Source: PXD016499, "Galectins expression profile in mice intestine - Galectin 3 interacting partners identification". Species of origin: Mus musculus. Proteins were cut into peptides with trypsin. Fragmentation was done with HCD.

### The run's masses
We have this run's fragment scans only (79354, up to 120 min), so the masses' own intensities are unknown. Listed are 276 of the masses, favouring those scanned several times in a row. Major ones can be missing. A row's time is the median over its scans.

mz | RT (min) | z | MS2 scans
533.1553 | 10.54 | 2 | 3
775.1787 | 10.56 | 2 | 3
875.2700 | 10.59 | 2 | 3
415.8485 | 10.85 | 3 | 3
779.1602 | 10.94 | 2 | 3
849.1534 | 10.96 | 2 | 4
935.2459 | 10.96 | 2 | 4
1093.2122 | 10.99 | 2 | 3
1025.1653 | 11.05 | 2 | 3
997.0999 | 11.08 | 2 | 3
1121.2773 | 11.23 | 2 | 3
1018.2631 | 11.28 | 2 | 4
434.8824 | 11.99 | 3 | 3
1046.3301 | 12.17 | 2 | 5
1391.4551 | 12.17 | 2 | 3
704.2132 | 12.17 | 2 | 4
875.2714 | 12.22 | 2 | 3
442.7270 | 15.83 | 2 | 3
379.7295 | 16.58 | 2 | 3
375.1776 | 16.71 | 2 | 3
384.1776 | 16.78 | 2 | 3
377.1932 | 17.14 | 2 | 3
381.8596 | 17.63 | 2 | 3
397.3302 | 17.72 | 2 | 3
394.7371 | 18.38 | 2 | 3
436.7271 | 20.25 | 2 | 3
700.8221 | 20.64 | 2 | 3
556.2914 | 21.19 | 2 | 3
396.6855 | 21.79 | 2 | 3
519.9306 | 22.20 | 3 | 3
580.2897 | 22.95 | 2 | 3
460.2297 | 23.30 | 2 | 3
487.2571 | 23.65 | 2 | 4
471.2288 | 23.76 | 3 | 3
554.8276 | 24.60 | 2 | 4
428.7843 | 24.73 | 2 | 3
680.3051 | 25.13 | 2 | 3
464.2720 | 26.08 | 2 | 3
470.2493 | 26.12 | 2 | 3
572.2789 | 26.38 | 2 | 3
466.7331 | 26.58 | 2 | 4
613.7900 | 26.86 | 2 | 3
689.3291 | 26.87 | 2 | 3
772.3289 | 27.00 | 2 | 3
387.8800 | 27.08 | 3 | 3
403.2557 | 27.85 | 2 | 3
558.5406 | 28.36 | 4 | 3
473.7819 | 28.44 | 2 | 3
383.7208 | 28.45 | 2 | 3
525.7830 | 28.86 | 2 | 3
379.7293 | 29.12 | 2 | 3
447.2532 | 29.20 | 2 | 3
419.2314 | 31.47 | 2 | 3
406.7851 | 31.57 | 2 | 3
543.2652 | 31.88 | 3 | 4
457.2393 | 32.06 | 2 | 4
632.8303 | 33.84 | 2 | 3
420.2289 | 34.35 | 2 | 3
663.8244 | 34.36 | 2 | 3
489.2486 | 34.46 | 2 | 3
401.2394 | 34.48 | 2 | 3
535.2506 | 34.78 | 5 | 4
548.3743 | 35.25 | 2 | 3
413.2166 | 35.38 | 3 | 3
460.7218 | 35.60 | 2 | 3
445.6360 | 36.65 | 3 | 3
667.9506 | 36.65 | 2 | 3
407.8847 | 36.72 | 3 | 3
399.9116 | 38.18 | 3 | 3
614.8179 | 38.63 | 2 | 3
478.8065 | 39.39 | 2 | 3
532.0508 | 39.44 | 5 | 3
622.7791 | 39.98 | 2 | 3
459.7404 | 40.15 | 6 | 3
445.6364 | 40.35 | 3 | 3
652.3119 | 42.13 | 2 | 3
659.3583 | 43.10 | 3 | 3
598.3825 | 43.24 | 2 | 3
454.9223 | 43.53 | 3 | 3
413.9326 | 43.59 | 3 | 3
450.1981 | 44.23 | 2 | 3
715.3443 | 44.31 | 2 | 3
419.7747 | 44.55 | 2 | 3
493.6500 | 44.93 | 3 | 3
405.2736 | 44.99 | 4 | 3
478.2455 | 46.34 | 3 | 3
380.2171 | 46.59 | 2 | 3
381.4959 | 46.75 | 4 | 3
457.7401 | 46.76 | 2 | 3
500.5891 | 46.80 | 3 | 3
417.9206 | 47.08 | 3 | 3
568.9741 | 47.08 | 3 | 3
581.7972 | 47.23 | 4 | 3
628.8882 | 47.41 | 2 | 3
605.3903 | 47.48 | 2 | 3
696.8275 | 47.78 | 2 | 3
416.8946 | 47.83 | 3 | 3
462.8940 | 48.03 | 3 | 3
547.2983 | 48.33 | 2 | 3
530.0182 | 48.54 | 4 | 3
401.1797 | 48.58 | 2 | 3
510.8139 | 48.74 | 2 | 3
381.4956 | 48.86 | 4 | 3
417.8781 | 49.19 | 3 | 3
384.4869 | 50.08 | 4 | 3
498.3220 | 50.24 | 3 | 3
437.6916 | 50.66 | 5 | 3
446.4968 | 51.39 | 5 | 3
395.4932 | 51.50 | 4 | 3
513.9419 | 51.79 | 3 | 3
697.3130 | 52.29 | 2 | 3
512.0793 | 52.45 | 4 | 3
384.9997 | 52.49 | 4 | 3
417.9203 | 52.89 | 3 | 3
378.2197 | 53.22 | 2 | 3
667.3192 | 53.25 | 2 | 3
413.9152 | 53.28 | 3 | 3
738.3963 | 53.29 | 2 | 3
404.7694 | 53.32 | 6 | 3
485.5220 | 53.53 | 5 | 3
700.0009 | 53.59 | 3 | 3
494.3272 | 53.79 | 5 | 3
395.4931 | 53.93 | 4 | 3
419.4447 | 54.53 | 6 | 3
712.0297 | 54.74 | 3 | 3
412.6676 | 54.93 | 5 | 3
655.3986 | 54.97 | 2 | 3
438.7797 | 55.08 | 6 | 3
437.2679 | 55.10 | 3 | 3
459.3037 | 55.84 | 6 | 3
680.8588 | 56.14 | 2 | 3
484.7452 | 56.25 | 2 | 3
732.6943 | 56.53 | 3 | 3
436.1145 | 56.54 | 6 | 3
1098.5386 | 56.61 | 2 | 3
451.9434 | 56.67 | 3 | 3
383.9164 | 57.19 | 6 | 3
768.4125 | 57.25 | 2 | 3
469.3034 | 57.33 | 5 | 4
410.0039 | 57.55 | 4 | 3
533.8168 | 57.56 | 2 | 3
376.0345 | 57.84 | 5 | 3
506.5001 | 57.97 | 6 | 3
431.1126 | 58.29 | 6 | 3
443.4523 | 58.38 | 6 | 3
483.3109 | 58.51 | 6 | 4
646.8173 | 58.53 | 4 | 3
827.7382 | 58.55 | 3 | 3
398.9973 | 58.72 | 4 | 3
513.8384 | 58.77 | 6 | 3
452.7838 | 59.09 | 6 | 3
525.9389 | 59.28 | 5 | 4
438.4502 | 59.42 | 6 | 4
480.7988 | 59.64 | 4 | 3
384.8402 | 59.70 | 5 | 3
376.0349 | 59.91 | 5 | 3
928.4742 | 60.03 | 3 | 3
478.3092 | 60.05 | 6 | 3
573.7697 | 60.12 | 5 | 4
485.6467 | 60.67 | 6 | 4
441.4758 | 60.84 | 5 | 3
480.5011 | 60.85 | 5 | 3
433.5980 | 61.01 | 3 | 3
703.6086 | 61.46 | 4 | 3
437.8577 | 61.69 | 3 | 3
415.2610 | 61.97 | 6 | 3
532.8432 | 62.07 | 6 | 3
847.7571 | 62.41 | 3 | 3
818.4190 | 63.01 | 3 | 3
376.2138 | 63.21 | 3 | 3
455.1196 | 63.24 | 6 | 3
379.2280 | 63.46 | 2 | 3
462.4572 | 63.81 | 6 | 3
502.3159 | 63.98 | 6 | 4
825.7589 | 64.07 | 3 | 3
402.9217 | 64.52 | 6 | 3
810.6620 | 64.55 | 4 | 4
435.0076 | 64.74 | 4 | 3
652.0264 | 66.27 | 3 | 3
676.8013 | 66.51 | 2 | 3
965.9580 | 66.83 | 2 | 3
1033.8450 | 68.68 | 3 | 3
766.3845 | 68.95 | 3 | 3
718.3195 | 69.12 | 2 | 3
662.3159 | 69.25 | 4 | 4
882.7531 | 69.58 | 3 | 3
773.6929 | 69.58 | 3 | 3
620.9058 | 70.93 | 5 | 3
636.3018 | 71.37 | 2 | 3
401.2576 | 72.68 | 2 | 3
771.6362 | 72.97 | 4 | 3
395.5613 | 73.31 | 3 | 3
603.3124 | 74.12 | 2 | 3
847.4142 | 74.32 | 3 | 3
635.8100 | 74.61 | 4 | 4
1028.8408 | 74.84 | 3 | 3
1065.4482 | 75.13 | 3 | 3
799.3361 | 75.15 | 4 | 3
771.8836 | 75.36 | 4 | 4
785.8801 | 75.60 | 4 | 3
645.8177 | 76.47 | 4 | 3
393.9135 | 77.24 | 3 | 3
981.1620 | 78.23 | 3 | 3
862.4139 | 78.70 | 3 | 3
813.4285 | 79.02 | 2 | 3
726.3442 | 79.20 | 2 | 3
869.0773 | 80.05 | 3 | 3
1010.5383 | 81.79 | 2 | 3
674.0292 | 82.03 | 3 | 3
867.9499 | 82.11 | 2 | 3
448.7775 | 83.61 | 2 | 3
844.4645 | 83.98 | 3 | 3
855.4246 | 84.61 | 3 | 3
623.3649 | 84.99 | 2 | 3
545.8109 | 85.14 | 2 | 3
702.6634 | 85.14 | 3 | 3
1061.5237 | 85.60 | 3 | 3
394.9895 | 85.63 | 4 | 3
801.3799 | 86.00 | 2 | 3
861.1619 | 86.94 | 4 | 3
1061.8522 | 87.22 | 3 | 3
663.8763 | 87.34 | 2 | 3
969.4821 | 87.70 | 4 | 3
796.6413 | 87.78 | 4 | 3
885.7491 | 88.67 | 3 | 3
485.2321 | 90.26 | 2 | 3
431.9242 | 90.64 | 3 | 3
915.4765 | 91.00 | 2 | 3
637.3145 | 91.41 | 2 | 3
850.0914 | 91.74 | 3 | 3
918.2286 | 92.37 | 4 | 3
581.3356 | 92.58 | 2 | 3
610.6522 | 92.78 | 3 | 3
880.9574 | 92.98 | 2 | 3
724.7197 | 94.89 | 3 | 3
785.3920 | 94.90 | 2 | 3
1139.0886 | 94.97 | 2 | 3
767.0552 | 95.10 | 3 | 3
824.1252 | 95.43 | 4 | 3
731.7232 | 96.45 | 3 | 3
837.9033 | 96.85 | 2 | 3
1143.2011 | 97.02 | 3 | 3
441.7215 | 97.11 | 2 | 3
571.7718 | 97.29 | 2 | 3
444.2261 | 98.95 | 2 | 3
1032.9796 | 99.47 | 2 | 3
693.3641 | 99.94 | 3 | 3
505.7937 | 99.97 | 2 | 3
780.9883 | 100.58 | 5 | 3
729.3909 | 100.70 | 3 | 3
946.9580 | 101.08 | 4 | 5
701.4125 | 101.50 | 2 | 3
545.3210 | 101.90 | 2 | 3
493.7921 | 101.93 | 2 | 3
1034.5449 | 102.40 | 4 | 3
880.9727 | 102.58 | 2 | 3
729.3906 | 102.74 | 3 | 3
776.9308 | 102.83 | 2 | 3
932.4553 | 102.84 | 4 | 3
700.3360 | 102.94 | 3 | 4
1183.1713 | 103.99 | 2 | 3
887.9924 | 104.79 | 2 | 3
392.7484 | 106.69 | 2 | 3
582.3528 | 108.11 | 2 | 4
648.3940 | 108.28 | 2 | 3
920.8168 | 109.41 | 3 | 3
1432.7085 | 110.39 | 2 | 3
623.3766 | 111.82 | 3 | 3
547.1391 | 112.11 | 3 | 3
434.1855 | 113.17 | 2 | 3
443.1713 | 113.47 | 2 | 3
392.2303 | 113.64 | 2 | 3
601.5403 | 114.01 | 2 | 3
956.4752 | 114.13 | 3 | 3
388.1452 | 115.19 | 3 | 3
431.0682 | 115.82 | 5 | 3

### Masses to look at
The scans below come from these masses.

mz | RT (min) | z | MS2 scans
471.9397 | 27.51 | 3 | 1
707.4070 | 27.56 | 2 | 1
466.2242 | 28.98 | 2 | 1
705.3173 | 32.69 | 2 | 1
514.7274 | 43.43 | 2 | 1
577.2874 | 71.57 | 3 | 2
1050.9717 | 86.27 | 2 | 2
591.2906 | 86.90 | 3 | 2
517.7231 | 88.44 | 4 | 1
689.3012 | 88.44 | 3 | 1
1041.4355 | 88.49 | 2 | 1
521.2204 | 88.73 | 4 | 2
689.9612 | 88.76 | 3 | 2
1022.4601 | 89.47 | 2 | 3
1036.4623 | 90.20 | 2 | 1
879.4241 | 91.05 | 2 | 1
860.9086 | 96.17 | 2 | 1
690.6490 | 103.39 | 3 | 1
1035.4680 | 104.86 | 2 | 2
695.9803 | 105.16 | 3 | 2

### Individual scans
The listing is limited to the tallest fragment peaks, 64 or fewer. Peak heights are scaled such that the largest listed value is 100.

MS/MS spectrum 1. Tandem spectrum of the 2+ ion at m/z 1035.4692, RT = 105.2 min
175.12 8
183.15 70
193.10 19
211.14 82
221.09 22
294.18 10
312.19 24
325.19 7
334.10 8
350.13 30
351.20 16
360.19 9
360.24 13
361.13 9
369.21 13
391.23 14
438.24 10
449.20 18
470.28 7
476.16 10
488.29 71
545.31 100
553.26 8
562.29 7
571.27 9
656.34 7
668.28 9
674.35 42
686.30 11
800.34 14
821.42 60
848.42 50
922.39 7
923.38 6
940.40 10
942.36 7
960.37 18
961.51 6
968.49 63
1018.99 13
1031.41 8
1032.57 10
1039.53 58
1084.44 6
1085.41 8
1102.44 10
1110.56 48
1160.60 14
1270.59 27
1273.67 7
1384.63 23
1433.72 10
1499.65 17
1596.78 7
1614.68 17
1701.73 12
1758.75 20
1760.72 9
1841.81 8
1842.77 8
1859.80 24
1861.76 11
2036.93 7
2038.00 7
Rank 1: (+26.02)-LATGSDDNC(+57.02)AAFFEGPPFK, probability 80%
Ion assignments:
183.15  a2
211.14  b2
294.18  y2
312.19  b3
351.20  b4-H2O
361.13  int(TGSD)
369.21  b4
391.23  y3
438.24  b5-H2O
470.28  y4-H2O
488.29  y4
545.31  y5
553.26  b6-H2O
571.27  b6
656.34  y6-H2O
668.28  b7-H2O
674.35  y6
686.30  b7
800.34  b8
821.42  y7
942.36  b9-H2O
960.37  b9
968.49  y8
1031.41  b10
1039.53  y9
1084.44  b11-H2O
1085.41  b11-NH3
1102.44  b11
1110.56  y10
1270.59  y11
1384.63  y12
1499.65  y13
1614.68  y14
1701.73  y15
1758.75  y16
1842.77  y17-NH3
1859.80  y17

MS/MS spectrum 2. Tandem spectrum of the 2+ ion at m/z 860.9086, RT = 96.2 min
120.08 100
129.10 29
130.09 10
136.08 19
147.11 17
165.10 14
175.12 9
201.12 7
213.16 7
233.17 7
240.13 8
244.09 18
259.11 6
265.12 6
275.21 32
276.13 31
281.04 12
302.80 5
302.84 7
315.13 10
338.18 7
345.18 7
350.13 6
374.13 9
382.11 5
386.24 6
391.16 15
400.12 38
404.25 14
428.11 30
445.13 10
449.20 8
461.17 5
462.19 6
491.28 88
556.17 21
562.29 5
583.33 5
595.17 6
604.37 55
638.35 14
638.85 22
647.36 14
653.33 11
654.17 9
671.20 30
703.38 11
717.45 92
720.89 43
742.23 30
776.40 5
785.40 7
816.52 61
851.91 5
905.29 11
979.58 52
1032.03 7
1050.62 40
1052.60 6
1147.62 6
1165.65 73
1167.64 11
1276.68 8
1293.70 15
Rank 1: C(+47.98)EFQDAYVLLSEKK, probability 90%
Ion assignments:
120.08  imm. F
129.10  y1-H2O
130.09  y1-NH3
136.08  imm. Y
147.11  y1
201.12  int(LS)
213.16  int(VL)
244.09  int(QD)
275.21  y2
276.13  int(FQ)
281.04  b2
315.13  int(QDA)
345.18  int(SEK)
350.13  int(DAY)
386.24  y3-H2O
400.12  a3
404.25  y3
428.11  b3
449.20  int(DAYV)
491.28  y4
556.17  b4
583.33  y10²⁺
604.37  y5
638.35  y11-H2O²⁺
638.85  y11-NH3²⁺
647.36  y11²⁺
654.17  b5-NH3
671.20  b5
717.45  y6
720.89  y12²⁺
742.23  b6
816.52  y7
905.29  b7
979.58  y8
1050.62  y9
1165.65  y10
1276.68  y11-NH3
1293.70  y11

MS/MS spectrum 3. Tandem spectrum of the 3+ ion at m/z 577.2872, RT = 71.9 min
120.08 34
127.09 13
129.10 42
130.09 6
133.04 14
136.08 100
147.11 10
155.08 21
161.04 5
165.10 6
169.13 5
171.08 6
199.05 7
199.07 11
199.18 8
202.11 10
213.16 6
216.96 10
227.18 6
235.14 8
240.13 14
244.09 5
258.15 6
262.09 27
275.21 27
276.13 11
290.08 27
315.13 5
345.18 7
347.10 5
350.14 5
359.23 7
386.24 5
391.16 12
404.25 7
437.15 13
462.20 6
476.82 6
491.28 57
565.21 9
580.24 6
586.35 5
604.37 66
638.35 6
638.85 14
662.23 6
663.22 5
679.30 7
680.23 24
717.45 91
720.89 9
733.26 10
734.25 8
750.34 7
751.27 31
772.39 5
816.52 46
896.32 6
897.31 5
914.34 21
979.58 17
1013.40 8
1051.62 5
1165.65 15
Compared with scan 2, the neutral mass is about 9.04 Da heavier. Shared peaks include that scan's y3, y4, y5, y6, y7, y8, y10 and y12²⁺. Shifted by that mass: that scan's b2 to 290.08, b3 to 437.15, b4 to 565.21, b5 to 680.23, b6 to 751.27.
Rank 1: C(+57.02)EFQDAYVLLSEKK, probability 99%
Ion assignments:
120.08  imm. F
129.10  y1-H2O
130.09  y1-NH3
133.04  a1
136.08  imm. Y
147.11  y1
199.18  int(LL-CO)
213.16  int(VL)
227.18  int(LL)
240.13  int(EK-H2O)
244.09  int(QD)
258.15  int(EK)
262.09  a2
275.21  y2
276.13  int(FQ)
290.08  b2
315.13  int(QDA)
345.18  int(SEK)
350.14  int(DAY)
359.23  y6²⁺
386.24  y3-H2O
391.16  int(FQD)
404.25  y3
437.15  b3
462.20  int(FQDA)
491.28  y4
565.21  b4
586.35  y5-H2O
604.37  y5
638.35  y11-H2O²⁺
638.85  y11-NH3²⁺
662.23  b5-H2O
663.22  b5-NH3
680.23  b5
717.45  y6
720.89  y12²⁺
733.26  b6-H2O
734.25  b6-NH3
751.27  b6
816.52  y7
896.32  b7-H2O
897.31  b7-NH3
914.34  b7
979.58  y8
1013.40  b8
1165.65  y10

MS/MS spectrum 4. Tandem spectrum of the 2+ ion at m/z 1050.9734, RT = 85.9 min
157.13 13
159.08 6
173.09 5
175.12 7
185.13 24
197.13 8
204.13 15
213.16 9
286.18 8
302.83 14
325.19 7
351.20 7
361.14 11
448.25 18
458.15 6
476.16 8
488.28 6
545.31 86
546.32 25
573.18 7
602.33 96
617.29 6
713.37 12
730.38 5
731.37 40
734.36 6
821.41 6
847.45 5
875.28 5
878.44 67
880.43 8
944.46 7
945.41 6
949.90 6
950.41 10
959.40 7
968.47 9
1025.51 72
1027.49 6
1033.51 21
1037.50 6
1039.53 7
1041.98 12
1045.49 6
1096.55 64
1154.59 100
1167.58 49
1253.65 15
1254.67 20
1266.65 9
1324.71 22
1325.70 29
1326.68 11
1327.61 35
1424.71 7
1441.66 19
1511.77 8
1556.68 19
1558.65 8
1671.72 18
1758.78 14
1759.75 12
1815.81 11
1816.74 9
Rank 1: unknown

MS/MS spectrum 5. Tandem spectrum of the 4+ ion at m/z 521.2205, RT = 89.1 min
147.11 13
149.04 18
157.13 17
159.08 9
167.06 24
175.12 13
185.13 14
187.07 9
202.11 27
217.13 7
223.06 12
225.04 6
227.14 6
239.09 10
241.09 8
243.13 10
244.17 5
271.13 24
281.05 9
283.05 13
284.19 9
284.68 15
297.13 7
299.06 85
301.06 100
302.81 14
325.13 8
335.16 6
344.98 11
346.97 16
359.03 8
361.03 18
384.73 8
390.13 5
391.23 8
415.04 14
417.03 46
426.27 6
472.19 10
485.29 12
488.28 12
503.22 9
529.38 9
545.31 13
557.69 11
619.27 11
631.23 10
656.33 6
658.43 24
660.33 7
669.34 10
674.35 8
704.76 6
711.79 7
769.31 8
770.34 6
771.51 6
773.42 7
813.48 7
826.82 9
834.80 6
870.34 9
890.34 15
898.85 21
Rank 1: LATGSDDNC(+57.02)AAFFEGPPFK with a calcium ion in place of two protons (+37.947 Da) (unlocalised), probability 90%
Ion assignments:
147.11  y1
157.13  a2
185.13  b2
391.23  y3
488.28  y4
545.31  y5
656.33  y6-H2O
674.35  y6
769.31  y13²⁺
826.82  y14²⁺
870.34  y15²⁺
890.34  y16-NH3²⁺
898.85  y16²⁺

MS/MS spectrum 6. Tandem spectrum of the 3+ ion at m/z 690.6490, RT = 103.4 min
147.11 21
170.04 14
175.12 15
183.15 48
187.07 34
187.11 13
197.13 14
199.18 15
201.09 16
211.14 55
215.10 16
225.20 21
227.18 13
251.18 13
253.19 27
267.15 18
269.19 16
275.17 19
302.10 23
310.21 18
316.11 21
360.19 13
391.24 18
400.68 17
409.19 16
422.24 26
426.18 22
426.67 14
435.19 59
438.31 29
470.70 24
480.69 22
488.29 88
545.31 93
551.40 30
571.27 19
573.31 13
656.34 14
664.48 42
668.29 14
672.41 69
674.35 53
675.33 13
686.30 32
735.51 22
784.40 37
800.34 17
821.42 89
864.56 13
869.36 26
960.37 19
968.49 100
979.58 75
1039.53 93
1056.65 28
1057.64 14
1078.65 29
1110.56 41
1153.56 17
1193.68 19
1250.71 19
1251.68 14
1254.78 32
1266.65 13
Relative to scan 5, the neutral mass is about 11.93 Da lighter. Recurring here: scan 5's y1, y3, y4, y5 and y6.
Rank 1: (+26.02)-LATGSDDNC(+57.02)AAFFEGPPFK, probability 80%
Ion assignments:
147.11  y1
183.15  a2
187.07  int(EG)
211.14  b2
391.24  y3
488.29  y4
545.31  y5
571.27  b6
656.34  y6-H2O
668.29  b7-H2O
674.35  y6
686.30  b7
800.34  b8
821.42  y7
960.37  b9
968.49  y8
1039.53  y9
1110.56  y10

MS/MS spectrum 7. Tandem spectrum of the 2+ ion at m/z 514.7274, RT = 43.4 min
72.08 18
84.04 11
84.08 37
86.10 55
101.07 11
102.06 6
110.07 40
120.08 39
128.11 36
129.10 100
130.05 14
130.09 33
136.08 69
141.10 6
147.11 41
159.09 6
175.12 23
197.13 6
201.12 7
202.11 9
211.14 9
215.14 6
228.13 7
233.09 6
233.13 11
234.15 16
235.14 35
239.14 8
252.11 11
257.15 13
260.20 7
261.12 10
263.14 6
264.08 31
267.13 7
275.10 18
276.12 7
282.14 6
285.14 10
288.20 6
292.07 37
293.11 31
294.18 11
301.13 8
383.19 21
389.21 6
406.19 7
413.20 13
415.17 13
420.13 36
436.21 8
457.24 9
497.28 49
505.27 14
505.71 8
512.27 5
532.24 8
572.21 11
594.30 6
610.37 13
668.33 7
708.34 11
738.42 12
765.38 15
Rank 1: (+42.01)-DYNHYFK, probability 65%
Ion assignments:
84.08  imm. K-NH3
110.07  imm. H
120.08  imm. F
129.10  y1-H2O
130.05  a1
130.09  y1-NH3
136.08  imm. Y
147.11  y1
293.11  a2
294.18  y2
415.17  int(YNH)
436.21  y6²⁺
457.24  y3
572.21  b4
594.30  y4
708.34  y5

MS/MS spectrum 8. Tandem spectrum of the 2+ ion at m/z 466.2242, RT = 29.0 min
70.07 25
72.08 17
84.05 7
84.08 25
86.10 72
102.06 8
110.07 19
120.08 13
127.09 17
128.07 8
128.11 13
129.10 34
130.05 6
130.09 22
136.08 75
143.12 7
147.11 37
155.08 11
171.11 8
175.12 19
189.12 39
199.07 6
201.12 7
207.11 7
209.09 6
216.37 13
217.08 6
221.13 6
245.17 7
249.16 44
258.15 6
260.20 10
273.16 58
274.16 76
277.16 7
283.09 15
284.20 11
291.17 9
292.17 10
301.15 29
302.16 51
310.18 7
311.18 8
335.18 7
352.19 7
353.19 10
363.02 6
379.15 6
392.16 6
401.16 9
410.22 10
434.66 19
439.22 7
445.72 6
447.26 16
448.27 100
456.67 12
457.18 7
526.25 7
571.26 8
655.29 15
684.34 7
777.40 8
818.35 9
Rank 1: LYESYEK, probability 99%
Ion assignments:
84.05  imm. E-H2O
84.08  imm. K-NH3
86.10  imm. L/I
102.06  imm. E
129.10  y1-H2O
130.09  y1-NH3
136.08  imm. Y
147.11  y1
249.16  a2
258.15  y2-H2O
277.16  b2
401.16  y6-NH3²⁺
439.22  y3
526.25  y4
655.29  y5
818.35  y6

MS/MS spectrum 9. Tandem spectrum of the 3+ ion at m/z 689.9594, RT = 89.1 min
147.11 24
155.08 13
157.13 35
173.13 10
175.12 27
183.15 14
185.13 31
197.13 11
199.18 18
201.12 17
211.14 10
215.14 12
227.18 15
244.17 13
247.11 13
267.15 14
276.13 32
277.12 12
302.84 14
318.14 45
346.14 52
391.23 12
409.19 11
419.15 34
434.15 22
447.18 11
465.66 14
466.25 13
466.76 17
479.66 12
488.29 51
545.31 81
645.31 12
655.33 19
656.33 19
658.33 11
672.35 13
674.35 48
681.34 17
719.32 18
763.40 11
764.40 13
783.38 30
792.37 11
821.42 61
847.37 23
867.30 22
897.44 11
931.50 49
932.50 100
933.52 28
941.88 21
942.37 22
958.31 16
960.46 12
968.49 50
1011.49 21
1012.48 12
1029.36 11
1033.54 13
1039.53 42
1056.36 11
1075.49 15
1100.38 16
Against scan 5, this peptide measures about 14.00 Da lighter. Shared peaks include that scan's b2, y1, y3, y4, y5 and y6.
Rank 1: LATGSDDNC(+57.02)AAFFEGPPFK with an aluminium ion in place of three protons (+23.958 Da); the site is not settled, probability 90%
Ion assignments:
147.11  y1
157.13  a2
185.13  b2
391.23  y3
488.29  y4
545.31  y5
674.35  y6
821.42  y7
942.37  y17²⁺
958.31  b9
968.49  y8
1029.36  b10
1039.53  y9
1100.38  b11

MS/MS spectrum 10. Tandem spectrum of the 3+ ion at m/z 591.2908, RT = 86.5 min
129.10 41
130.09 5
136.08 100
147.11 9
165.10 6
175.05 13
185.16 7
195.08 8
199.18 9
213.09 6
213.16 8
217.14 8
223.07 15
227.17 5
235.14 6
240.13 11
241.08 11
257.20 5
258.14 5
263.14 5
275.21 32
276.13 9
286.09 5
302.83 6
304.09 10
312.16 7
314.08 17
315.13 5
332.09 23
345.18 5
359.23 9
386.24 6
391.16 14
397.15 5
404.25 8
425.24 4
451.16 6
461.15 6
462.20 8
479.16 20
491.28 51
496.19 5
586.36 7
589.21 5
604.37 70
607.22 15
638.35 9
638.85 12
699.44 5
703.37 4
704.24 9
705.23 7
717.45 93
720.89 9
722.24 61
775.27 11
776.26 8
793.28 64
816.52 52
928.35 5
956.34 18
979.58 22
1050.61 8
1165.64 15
Relative to scan 3, the neutral mass is about 42.01 Da heavier. Shared peaks include that scan's y4, y5, y6, y6²⁺, y7, y8, y10 and y12²⁺. Shifted by that mass: that scan's b2 to 332.09, b3 to 479.16, b4 to 607.22, b5 to 722.24, b6 to 793.28.
Rank 1: (+42.01)-C(+57.02)EFQDAYVLLSEKK, probability 90%
Ion assignments:
129.10  y1-H2O
130.09  y1-NH3
136.08  imm. Y
147.11  y1
175.05  a1
185.16  int(VL-CO)
199.18  int(LL-CO)
213.16  int(VL)
227.17  int(LL)
235.14  int(YV-CO)
240.13  int(EK-H2O)
257.20  y2-H2O
258.14  int(EK)
263.14  int(YV)
275.21  y2
276.13  int(FQ)
304.09  a2
314.08  b2-H2O
315.13  int(QDA)
332.09  b2
345.18  int(SEK)
359.23  y6²⁺
386.24  y3-H2O
391.16  int(FQD)
404.25  y3
451.16  a3
461.15  b3-H2O
462.20  int(FQDA)
479.16  b3
491.28  y4
586.36  y5-H2O
589.21  b4-H2O
604.37  y5
607.22  b4
638.35  y11-H2O²⁺
638.85  y11-H2O²⁺ iso1
699.44  y6-H2O
704.24  b5-H2O
717.45  y6
720.89  y12²⁺
722.24  b5
775.27  b6-H2O
776.26  b6-NH3
793.28  b6
816.52  y7
928.35  a7
956.34  b7
979.58  y8
1050.61  y9
1165.64  y10

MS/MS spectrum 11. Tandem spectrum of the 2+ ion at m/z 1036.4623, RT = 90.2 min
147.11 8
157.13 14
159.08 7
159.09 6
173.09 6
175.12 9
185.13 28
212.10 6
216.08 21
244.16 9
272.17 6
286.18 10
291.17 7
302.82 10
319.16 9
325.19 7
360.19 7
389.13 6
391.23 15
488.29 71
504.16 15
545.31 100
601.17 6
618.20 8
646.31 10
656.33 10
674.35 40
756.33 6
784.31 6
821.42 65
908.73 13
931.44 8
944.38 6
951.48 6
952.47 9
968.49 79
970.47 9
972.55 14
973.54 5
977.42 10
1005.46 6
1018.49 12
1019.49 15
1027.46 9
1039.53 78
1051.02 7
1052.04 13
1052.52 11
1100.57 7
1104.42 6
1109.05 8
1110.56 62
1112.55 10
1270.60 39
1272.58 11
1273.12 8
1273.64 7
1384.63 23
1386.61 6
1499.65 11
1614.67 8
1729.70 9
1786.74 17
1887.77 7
Against scan 9, the neutral mass is about 4.05 Da heavier. The peaks in common include that scan's y1, y3, y4, y5, y6, y7, y8 and y9. Moved by the same mass, divided by the ion's charge: scan 9's b11 to 1104.42, y17²⁺ to 944.38.
Rank 1: LATGS(+27.99)DDNC(+57.02)AAFFEGPPFK, probability 90%
Ion assignments:
147.11  y1
157.13  a2
159.08  int(TG)
173.09  int(AT)
185.13  b2
286.18  b3
325.19  b4-H2O
389.13  int(TGS(+27.99)D)
391.23  y3
488.29  y4
545.31  y5
674.35  y6
784.31  b8-H2O
821.42  y7
944.38  y17²⁺
968.49  y8
1027.46  precursor-H2O²⁺
1039.53  y9
1104.42  b11
1110.56  y10
1270.60  y11
1384.63  y12
1499.65  y13
1614.67  y14
1729.70  y15
1786.74  y16
1887.77  y17

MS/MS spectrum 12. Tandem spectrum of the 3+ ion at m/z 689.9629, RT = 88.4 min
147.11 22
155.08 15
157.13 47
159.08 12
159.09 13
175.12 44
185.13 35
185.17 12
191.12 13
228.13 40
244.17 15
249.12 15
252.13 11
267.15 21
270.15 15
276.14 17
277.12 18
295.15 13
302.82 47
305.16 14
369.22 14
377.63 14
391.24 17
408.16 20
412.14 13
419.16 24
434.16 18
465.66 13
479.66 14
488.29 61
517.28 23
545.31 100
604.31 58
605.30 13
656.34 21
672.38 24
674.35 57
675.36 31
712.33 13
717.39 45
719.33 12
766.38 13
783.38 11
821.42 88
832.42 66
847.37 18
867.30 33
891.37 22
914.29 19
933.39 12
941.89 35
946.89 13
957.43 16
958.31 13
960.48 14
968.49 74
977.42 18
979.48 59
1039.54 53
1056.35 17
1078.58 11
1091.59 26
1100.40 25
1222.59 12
The same precursor as scan 9. The peaks in common include scan 9's y1, y3, y4, y5, y6, y7, y8 and y9.
Rank 1: LATGSDDNC(+57.02)AAFFEGPPFK + an aluminium ion in place of three protons (+23.958 Da) (site open), probability 90%
Ion assignments:
147.11  y1
157.13  a2
185.13  b2
252.13  int(GPP)
391.24  y3
488.29  y4
545.31  y5
656.34  y6-H2O
674.35  y6
821.42  y7
958.31  b9
968.49  y8
1039.54  y9
1100.40  b11

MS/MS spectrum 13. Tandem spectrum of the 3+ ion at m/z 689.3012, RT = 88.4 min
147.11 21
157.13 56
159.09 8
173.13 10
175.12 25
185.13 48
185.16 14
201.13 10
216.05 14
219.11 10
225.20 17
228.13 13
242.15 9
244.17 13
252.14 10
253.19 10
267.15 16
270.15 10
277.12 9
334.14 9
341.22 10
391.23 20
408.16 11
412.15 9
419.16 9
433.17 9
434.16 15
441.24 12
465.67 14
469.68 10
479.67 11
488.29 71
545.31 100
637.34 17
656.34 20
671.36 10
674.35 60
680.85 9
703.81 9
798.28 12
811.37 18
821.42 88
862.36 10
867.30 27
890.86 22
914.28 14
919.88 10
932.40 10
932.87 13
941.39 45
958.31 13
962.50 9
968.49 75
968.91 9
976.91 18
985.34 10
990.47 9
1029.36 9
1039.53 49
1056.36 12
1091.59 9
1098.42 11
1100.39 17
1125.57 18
Rank 1: no peptide assigned

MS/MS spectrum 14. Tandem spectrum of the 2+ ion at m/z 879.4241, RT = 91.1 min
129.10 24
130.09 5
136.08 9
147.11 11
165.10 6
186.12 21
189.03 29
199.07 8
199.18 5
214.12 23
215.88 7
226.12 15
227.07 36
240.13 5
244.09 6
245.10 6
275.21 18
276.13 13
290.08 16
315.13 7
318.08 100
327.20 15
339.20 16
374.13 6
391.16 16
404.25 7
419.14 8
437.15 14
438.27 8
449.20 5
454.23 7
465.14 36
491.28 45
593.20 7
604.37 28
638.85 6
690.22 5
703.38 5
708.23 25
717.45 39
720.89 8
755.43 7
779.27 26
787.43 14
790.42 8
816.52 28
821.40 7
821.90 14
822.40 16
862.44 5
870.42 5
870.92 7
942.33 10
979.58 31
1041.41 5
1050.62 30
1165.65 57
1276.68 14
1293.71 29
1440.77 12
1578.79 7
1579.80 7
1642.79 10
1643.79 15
Relative to scan 3, this peptide measures about 27.99 Da heavier. The peaks in common include that scan's y3, y4, y5, y6, y7, y8, y10 and y12²⁺. Moved by the same mass: scan 3's b2 to 318.08, b3 to 465.14, b4 to 593.20, b5 to 708.23, b6 to 779.27.
Rank 1: (+27.99)-C(+57.02)EFQDAYVLLSEKK, probability 90%
Ion assignments:
129.10  y1-H2O
130.09  y1-NH3
136.08  imm. Y
147.11  y1
189.03  b1
244.09  int(QD)
275.21  y2
276.13  int(FQ)
290.08  a2
315.13  int(QDA)
318.08  b2
391.16  int(FQD)
404.25  y3
437.15  a3
449.20  int(DAYV)
465.14  b3
491.28  y4
593.20  b4
604.37  y5
690.22  b5-H2O
708.23  b5
717.45  y6
720.89  y12²⁺
779.27  b6
816.52  y7
870.42  precursor-H2O²⁺
870.92  precursor-H2O²⁺ iso1
942.33  b7
979.58  y8
1050.62  y9
1165.65  y10
1276.68  y11-NH3
1293.71  y11
1440.77  y12

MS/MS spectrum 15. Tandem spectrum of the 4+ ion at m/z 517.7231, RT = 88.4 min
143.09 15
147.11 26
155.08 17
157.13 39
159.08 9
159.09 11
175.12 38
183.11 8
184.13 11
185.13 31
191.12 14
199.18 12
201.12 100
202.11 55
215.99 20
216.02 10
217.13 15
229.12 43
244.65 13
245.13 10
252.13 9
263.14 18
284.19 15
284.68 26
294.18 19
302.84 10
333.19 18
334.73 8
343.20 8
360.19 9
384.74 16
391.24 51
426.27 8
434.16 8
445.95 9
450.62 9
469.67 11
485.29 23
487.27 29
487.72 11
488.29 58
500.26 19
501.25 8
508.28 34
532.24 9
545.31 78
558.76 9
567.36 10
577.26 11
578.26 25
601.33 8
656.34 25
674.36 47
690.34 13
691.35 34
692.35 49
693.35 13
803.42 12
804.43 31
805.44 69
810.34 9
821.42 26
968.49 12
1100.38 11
Same neutral mass as scan 12, in a different charge state and at about the same time. The peaks in common include that scan's b11, y1, y3, y4, y5, y6, y7 and y8.
Rank 1: LATGSDDNC(+57.02)AAFFEGPPFK with an aluminium ion in place of three protons (+23.958 Da) (unlocalised), probability 90%
Ion assignments:
147.11  y1
157.13  a2
185.13  b2
244.65  y4²⁺
252.13  int(GPP)
294.18  y2
343.20  b4
391.24  y3
488.29  y4
545.31  y5
656.34  y6-H2O
674.36  y6
803.42  y7-H2O
821.42  y7
968.49  y8
1100.38  b11

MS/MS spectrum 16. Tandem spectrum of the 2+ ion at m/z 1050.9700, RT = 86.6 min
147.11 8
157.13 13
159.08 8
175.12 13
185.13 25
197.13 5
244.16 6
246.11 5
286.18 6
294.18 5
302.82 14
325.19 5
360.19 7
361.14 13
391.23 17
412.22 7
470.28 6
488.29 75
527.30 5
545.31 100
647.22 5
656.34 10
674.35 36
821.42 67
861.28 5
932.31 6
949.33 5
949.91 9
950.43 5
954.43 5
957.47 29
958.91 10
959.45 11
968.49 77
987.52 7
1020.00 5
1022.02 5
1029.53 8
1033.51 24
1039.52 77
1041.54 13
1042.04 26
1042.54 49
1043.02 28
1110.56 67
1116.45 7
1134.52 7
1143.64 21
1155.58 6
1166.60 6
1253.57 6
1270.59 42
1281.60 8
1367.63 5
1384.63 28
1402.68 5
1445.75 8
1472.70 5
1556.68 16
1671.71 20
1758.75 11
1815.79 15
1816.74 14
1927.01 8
Relative to scan 5, this peptide measures about 19.07 Da heavier. The peaks in common include scan 5's b2, y1, y3, y4, y5 and y6.
Rank 1: LATGSDD(+57.02)NC(+57.02)AAFFEGPPFK, probability 85%
Ion assignments:
147.11  y1
157.13  a2
159.08  int(TG)
185.13  b2
246.11  int(TGS)
286.18  b3
294.18  y2
325.19  b4-H2O
361.14  int(TGSD)
391.23  y3
412.22  b5-H2O
470.28  y4-H2O
488.29  y4
545.31  y5
656.34  y6-H2O
674.35  y6
821.42  y7
949.91  y17-H2O²⁺
958.91  y17²⁺
968.49  y8
1039.52  y9
1110.56  y10
1253.57  y11-NH3
1270.59  y11
1384.63  y12
1556.68  y13
1671.71  y14
1758.75  y15

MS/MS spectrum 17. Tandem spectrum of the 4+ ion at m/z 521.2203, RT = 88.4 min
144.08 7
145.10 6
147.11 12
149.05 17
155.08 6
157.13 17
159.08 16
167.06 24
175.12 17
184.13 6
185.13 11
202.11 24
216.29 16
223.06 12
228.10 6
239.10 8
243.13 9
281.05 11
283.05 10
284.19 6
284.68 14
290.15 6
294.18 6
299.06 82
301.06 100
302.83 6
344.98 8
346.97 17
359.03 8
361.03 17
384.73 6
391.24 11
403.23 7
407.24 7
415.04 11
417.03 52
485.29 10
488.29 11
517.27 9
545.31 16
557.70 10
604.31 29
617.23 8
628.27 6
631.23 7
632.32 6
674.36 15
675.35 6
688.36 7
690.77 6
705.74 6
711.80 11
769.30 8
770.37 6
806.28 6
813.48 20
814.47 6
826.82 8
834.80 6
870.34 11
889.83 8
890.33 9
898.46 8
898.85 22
Same precursor as scan 5. The peaks in common include scan 5's y3, y4, y5, y6, y13²⁺, y14²⁺, y15²⁺ and y16²⁺.
Rank 1: LATGSDDNC(+57.02)AAFFEGPPFK and a calcium ion in place of two protons (+37.947 Da), position not fixed by the fragments, probability 90%
Ion assignments:
147.11  y1
157.13  a2
185.13  b2
294.18  y2
391.24  y3
488.29  y4
545.31  y5
674.36  y6
769.30  y13²⁺
826.82  y14²⁺
870.34  y15²⁺
889.83  y16-H2O²⁺
890.33  y16-NH3²⁺
898.85  y16²⁺

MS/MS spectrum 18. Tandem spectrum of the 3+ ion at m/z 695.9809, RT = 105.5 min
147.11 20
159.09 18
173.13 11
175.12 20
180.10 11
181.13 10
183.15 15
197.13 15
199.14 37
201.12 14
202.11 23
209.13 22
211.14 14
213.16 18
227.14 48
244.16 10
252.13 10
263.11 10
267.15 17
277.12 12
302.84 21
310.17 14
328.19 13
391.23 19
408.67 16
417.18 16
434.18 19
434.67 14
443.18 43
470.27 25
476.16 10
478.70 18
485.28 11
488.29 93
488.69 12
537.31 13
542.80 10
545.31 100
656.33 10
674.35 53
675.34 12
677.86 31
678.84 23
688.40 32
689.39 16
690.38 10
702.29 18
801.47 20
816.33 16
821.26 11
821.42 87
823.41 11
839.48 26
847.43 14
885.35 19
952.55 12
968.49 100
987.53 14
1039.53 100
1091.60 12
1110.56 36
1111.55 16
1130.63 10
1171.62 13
Relative to scan 16, the neutral mass is about 15.00 Da lighter. Shared peaks include that scan's y3, y4, y5, y6, y7, y8, y9 and y10.
Rank 1: (+42.01)-LATGSDDNC(+57.02)AAFFEGPPFK, probability 85%
Ion assignments:
147.11  y1
199.14  a2
209.13  b2-H2O
227.14  b2
252.13  int(GPP)
277.12  int(FE)
310.17  b3-H2O
328.19  b3
391.23  y3
470.27  y4-H2O
488.29  y4
545.31  y5
674.35  y6
702.29  b7
816.33  b8
821.42  y7
968.49  y8
1039.53  y9
1110.56  y10

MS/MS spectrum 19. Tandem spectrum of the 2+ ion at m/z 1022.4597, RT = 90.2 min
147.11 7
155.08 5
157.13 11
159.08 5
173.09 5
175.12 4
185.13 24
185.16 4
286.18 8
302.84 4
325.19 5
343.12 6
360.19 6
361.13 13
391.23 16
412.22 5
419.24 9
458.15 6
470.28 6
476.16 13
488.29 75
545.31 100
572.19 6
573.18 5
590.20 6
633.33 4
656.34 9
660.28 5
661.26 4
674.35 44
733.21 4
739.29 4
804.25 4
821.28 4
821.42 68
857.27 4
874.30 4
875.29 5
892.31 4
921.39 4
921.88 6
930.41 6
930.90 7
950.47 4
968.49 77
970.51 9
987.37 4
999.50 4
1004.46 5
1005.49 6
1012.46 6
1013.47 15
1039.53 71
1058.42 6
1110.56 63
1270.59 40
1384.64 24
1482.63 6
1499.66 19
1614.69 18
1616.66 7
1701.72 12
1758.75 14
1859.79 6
Against scan 16, the neutral mass is about 57.02 Da lighter. Recurring here: scan 16's y5, y6, y7, y8, y9, y10, y11 and y12. Shifted by that mass, divided by the ion's charge: scan 16's y13 to 1499.66, y14 to 1614.69, y15 to 1701.72, y17²⁺ to 930.41.
Rank 1: LATGSDDNC(+57.02)AAFFEGPPFK, probability 99%
Ion assignments:
147.11  y1
155.08  int(GP)
157.13  a2
159.08  int(TG)
173.09  int(AT)
185.13  b2
286.18  b3
325.19  b4-H2O
361.13  int(TGSD)
391.23  y3
412.22  b5-H2O
470.28  y4-H2O
488.29  y4
545.31  y5
656.34  y6-H2O
660.28  b7
674.35  y6
821.42  y7
921.39  y17-H2O²⁺
921.88  y17-NH3²⁺
930.41  y17²⁺
950.47  y8-H2O
968.49  y8
987.37  b10-H2O
1039.53  y9
1058.42  b11-H2O
1110.56  y10
1270.59  y11
1384.64  y12
1482.63  y13-NH3
1499.66  y13
1614.69  y14
1701.72  y15
1758.75  y16
1859.79  y17

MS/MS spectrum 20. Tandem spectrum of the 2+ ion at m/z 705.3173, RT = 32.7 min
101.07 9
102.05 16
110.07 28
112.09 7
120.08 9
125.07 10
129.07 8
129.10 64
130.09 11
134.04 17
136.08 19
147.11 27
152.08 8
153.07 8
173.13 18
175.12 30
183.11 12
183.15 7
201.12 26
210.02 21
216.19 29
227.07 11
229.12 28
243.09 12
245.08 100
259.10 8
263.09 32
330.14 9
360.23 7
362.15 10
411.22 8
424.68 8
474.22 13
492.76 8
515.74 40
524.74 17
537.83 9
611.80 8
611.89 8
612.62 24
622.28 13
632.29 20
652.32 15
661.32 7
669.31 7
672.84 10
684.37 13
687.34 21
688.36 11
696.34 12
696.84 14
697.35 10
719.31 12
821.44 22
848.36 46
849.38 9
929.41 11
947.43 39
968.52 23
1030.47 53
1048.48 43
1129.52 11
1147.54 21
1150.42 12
Rank 1: KTEDSASEVTVED, probability 99%
Ion assignments:
102.05  imm. E
134.04  y1
173.13  int(VT-CO)
183.11  int(VT-H2O)
201.12  int(VT)
229.12  int(EV)
245.08  y2-H2O
263.09  y2
362.15  y3
424.68  b8²⁺
474.22  b4
515.74  b10-H2O²⁺
524.74  b10²⁺
632.29  b6
719.31  b7
848.36  b8
849.38  y8
929.41  b9-H2O
947.43  b9
1030.47  b10-H2O
1048.48  b10
1129.52  b11-H2O
1147.54  b11

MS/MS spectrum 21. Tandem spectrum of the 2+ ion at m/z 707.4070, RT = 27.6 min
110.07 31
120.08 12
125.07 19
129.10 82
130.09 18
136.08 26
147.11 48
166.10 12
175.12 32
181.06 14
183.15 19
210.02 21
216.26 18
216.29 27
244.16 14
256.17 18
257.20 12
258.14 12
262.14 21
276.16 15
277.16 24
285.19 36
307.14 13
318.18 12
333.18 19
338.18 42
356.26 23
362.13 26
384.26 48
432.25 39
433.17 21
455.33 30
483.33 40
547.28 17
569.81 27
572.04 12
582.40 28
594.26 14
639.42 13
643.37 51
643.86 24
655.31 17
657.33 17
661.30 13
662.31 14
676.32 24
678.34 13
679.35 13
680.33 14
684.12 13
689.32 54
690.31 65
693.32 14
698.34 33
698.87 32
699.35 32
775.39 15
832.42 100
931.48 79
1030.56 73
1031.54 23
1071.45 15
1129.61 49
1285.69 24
Rank 1: KGVVVVGVEDREK, probability 99%
Ion assignments:
129.10  y1-H2O
130.09  y1-NH3
147.11  y1
256.17  int(GVV)
257.20  a3
258.14  y2-H2O
276.16  y2
285.19  b3
356.26  a4
384.26  b4
432.25  y3
455.33  a5
483.33  b5
547.28  y4
582.40  b6
639.42  b7
643.37  y12²⁺
676.32  y5
775.39  y6
832.42  y7
931.48  y8
1030.56  y9
1129.61  y10
1285.69  y12

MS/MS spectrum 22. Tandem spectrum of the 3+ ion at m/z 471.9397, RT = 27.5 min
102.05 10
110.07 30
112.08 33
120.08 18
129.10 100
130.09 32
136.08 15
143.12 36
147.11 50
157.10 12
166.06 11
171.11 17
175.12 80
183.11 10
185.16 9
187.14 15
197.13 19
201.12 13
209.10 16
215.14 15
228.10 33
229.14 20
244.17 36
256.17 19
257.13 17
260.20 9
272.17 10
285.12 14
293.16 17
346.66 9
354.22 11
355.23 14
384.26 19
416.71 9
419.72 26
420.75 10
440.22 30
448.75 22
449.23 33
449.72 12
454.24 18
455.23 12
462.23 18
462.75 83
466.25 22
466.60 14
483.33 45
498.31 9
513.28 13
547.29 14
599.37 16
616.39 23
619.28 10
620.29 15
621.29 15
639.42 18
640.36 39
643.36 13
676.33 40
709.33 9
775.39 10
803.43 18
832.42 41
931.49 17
Same neutral mass as scan 21, at another charge and at about the same time. The peaks in common include scan 21's b7, y1, y4, y5, y6, y7, y8 and y12²⁺.
Rank 1: KGVVVVGVEDREK, probability 99%
Ion assignments:
102.05  imm. E
129.10  y1-H2O
130.09  y1-NH3
147.11  y1
256.17  int(GVV)
355.23  int(GVVV)
384.26  b4
416.71  y7²⁺
466.25  y8²⁺
483.33  b5
547.29  y4
639.42  b7
643.36  y12²⁺
676.33  y5
775.39  y6
832.42  y7
931.49  y8

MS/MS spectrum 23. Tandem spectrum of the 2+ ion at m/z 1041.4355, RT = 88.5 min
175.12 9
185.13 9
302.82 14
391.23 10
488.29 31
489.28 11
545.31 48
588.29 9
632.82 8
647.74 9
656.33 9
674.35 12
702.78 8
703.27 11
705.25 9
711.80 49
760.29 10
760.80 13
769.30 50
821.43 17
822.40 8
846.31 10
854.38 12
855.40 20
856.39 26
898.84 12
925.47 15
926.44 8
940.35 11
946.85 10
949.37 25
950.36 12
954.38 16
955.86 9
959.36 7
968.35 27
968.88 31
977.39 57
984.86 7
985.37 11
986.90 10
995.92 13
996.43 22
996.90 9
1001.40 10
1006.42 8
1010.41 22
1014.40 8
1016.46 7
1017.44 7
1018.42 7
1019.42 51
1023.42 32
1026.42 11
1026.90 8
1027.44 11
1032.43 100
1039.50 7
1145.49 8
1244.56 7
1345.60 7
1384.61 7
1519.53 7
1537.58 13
The same neutral mass and time as scan 5, whose b2, y3, y4, y5, y6, y13²⁺ and y16²⁺ are here too. So this is probably the same peptide, although on its own this scan gives no match.
Rank 1: unknown

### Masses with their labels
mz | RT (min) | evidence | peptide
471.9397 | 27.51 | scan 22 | KGVVVVGVEDREK
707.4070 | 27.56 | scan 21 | KGVVVVGVEDREK
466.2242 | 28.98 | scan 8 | LYESYEK
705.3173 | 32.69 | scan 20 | KTEDSASEVTVED
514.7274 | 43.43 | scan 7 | (+42.01)-DYNHYFK (uncertain)
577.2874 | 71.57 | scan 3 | C(+57.02)EFQDAYVLLSEKK
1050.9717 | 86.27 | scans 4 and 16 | LATGSDD(+57.02)NC(+57.02)AAFFEGPPFK
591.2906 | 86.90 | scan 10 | (+42.01)-C(+57.02)EFQDAYVLLSEKK
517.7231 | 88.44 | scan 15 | LATGSDDNC(+57.02)AAFFEGPPFK and an aluminium ion in place of three protons (+23.958 Da), position not fixed by the fragments
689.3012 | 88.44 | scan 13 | unknown
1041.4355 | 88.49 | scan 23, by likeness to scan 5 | LATGSDDNC(+57.02)AAFFEGPPFK, carrying a calcium ion in place of two protons (+37.947 Da) at an undetermined site
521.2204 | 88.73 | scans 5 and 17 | LATGSDDNC(+57.02)AAFFEGPPFK with a calcium ion in place of two protons (+37.947 Da); the site is not settled
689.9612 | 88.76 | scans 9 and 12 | LATGSDDNC(+57.02)AAFFEGPPFK, carrying an aluminium ion in place of three protons (+23.958 Da) at an undetermined site
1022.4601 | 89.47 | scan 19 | LATGSDDNC(+57.02)AAFFEGPPFK
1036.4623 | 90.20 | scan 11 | LATGS(+27.99)DDNC(+57.02)AAFFEGPPFK
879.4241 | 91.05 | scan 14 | (+27.99)-C(+57.02)EFQDAYVLLSEKK
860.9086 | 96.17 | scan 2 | C(+47.98)EFQDAYVLLSEKK
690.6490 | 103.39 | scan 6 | (+26.02)-LATGSDDNC(+57.02)AAFFEGPPFK (uncertain)
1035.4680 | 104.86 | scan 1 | (+26.02)-LATGSDDNC(+57.02)AAFFEGPPFK (uncertain)
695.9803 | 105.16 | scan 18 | (+42.01)-LATGSDDNC(+57.02)AAFFEGPPFK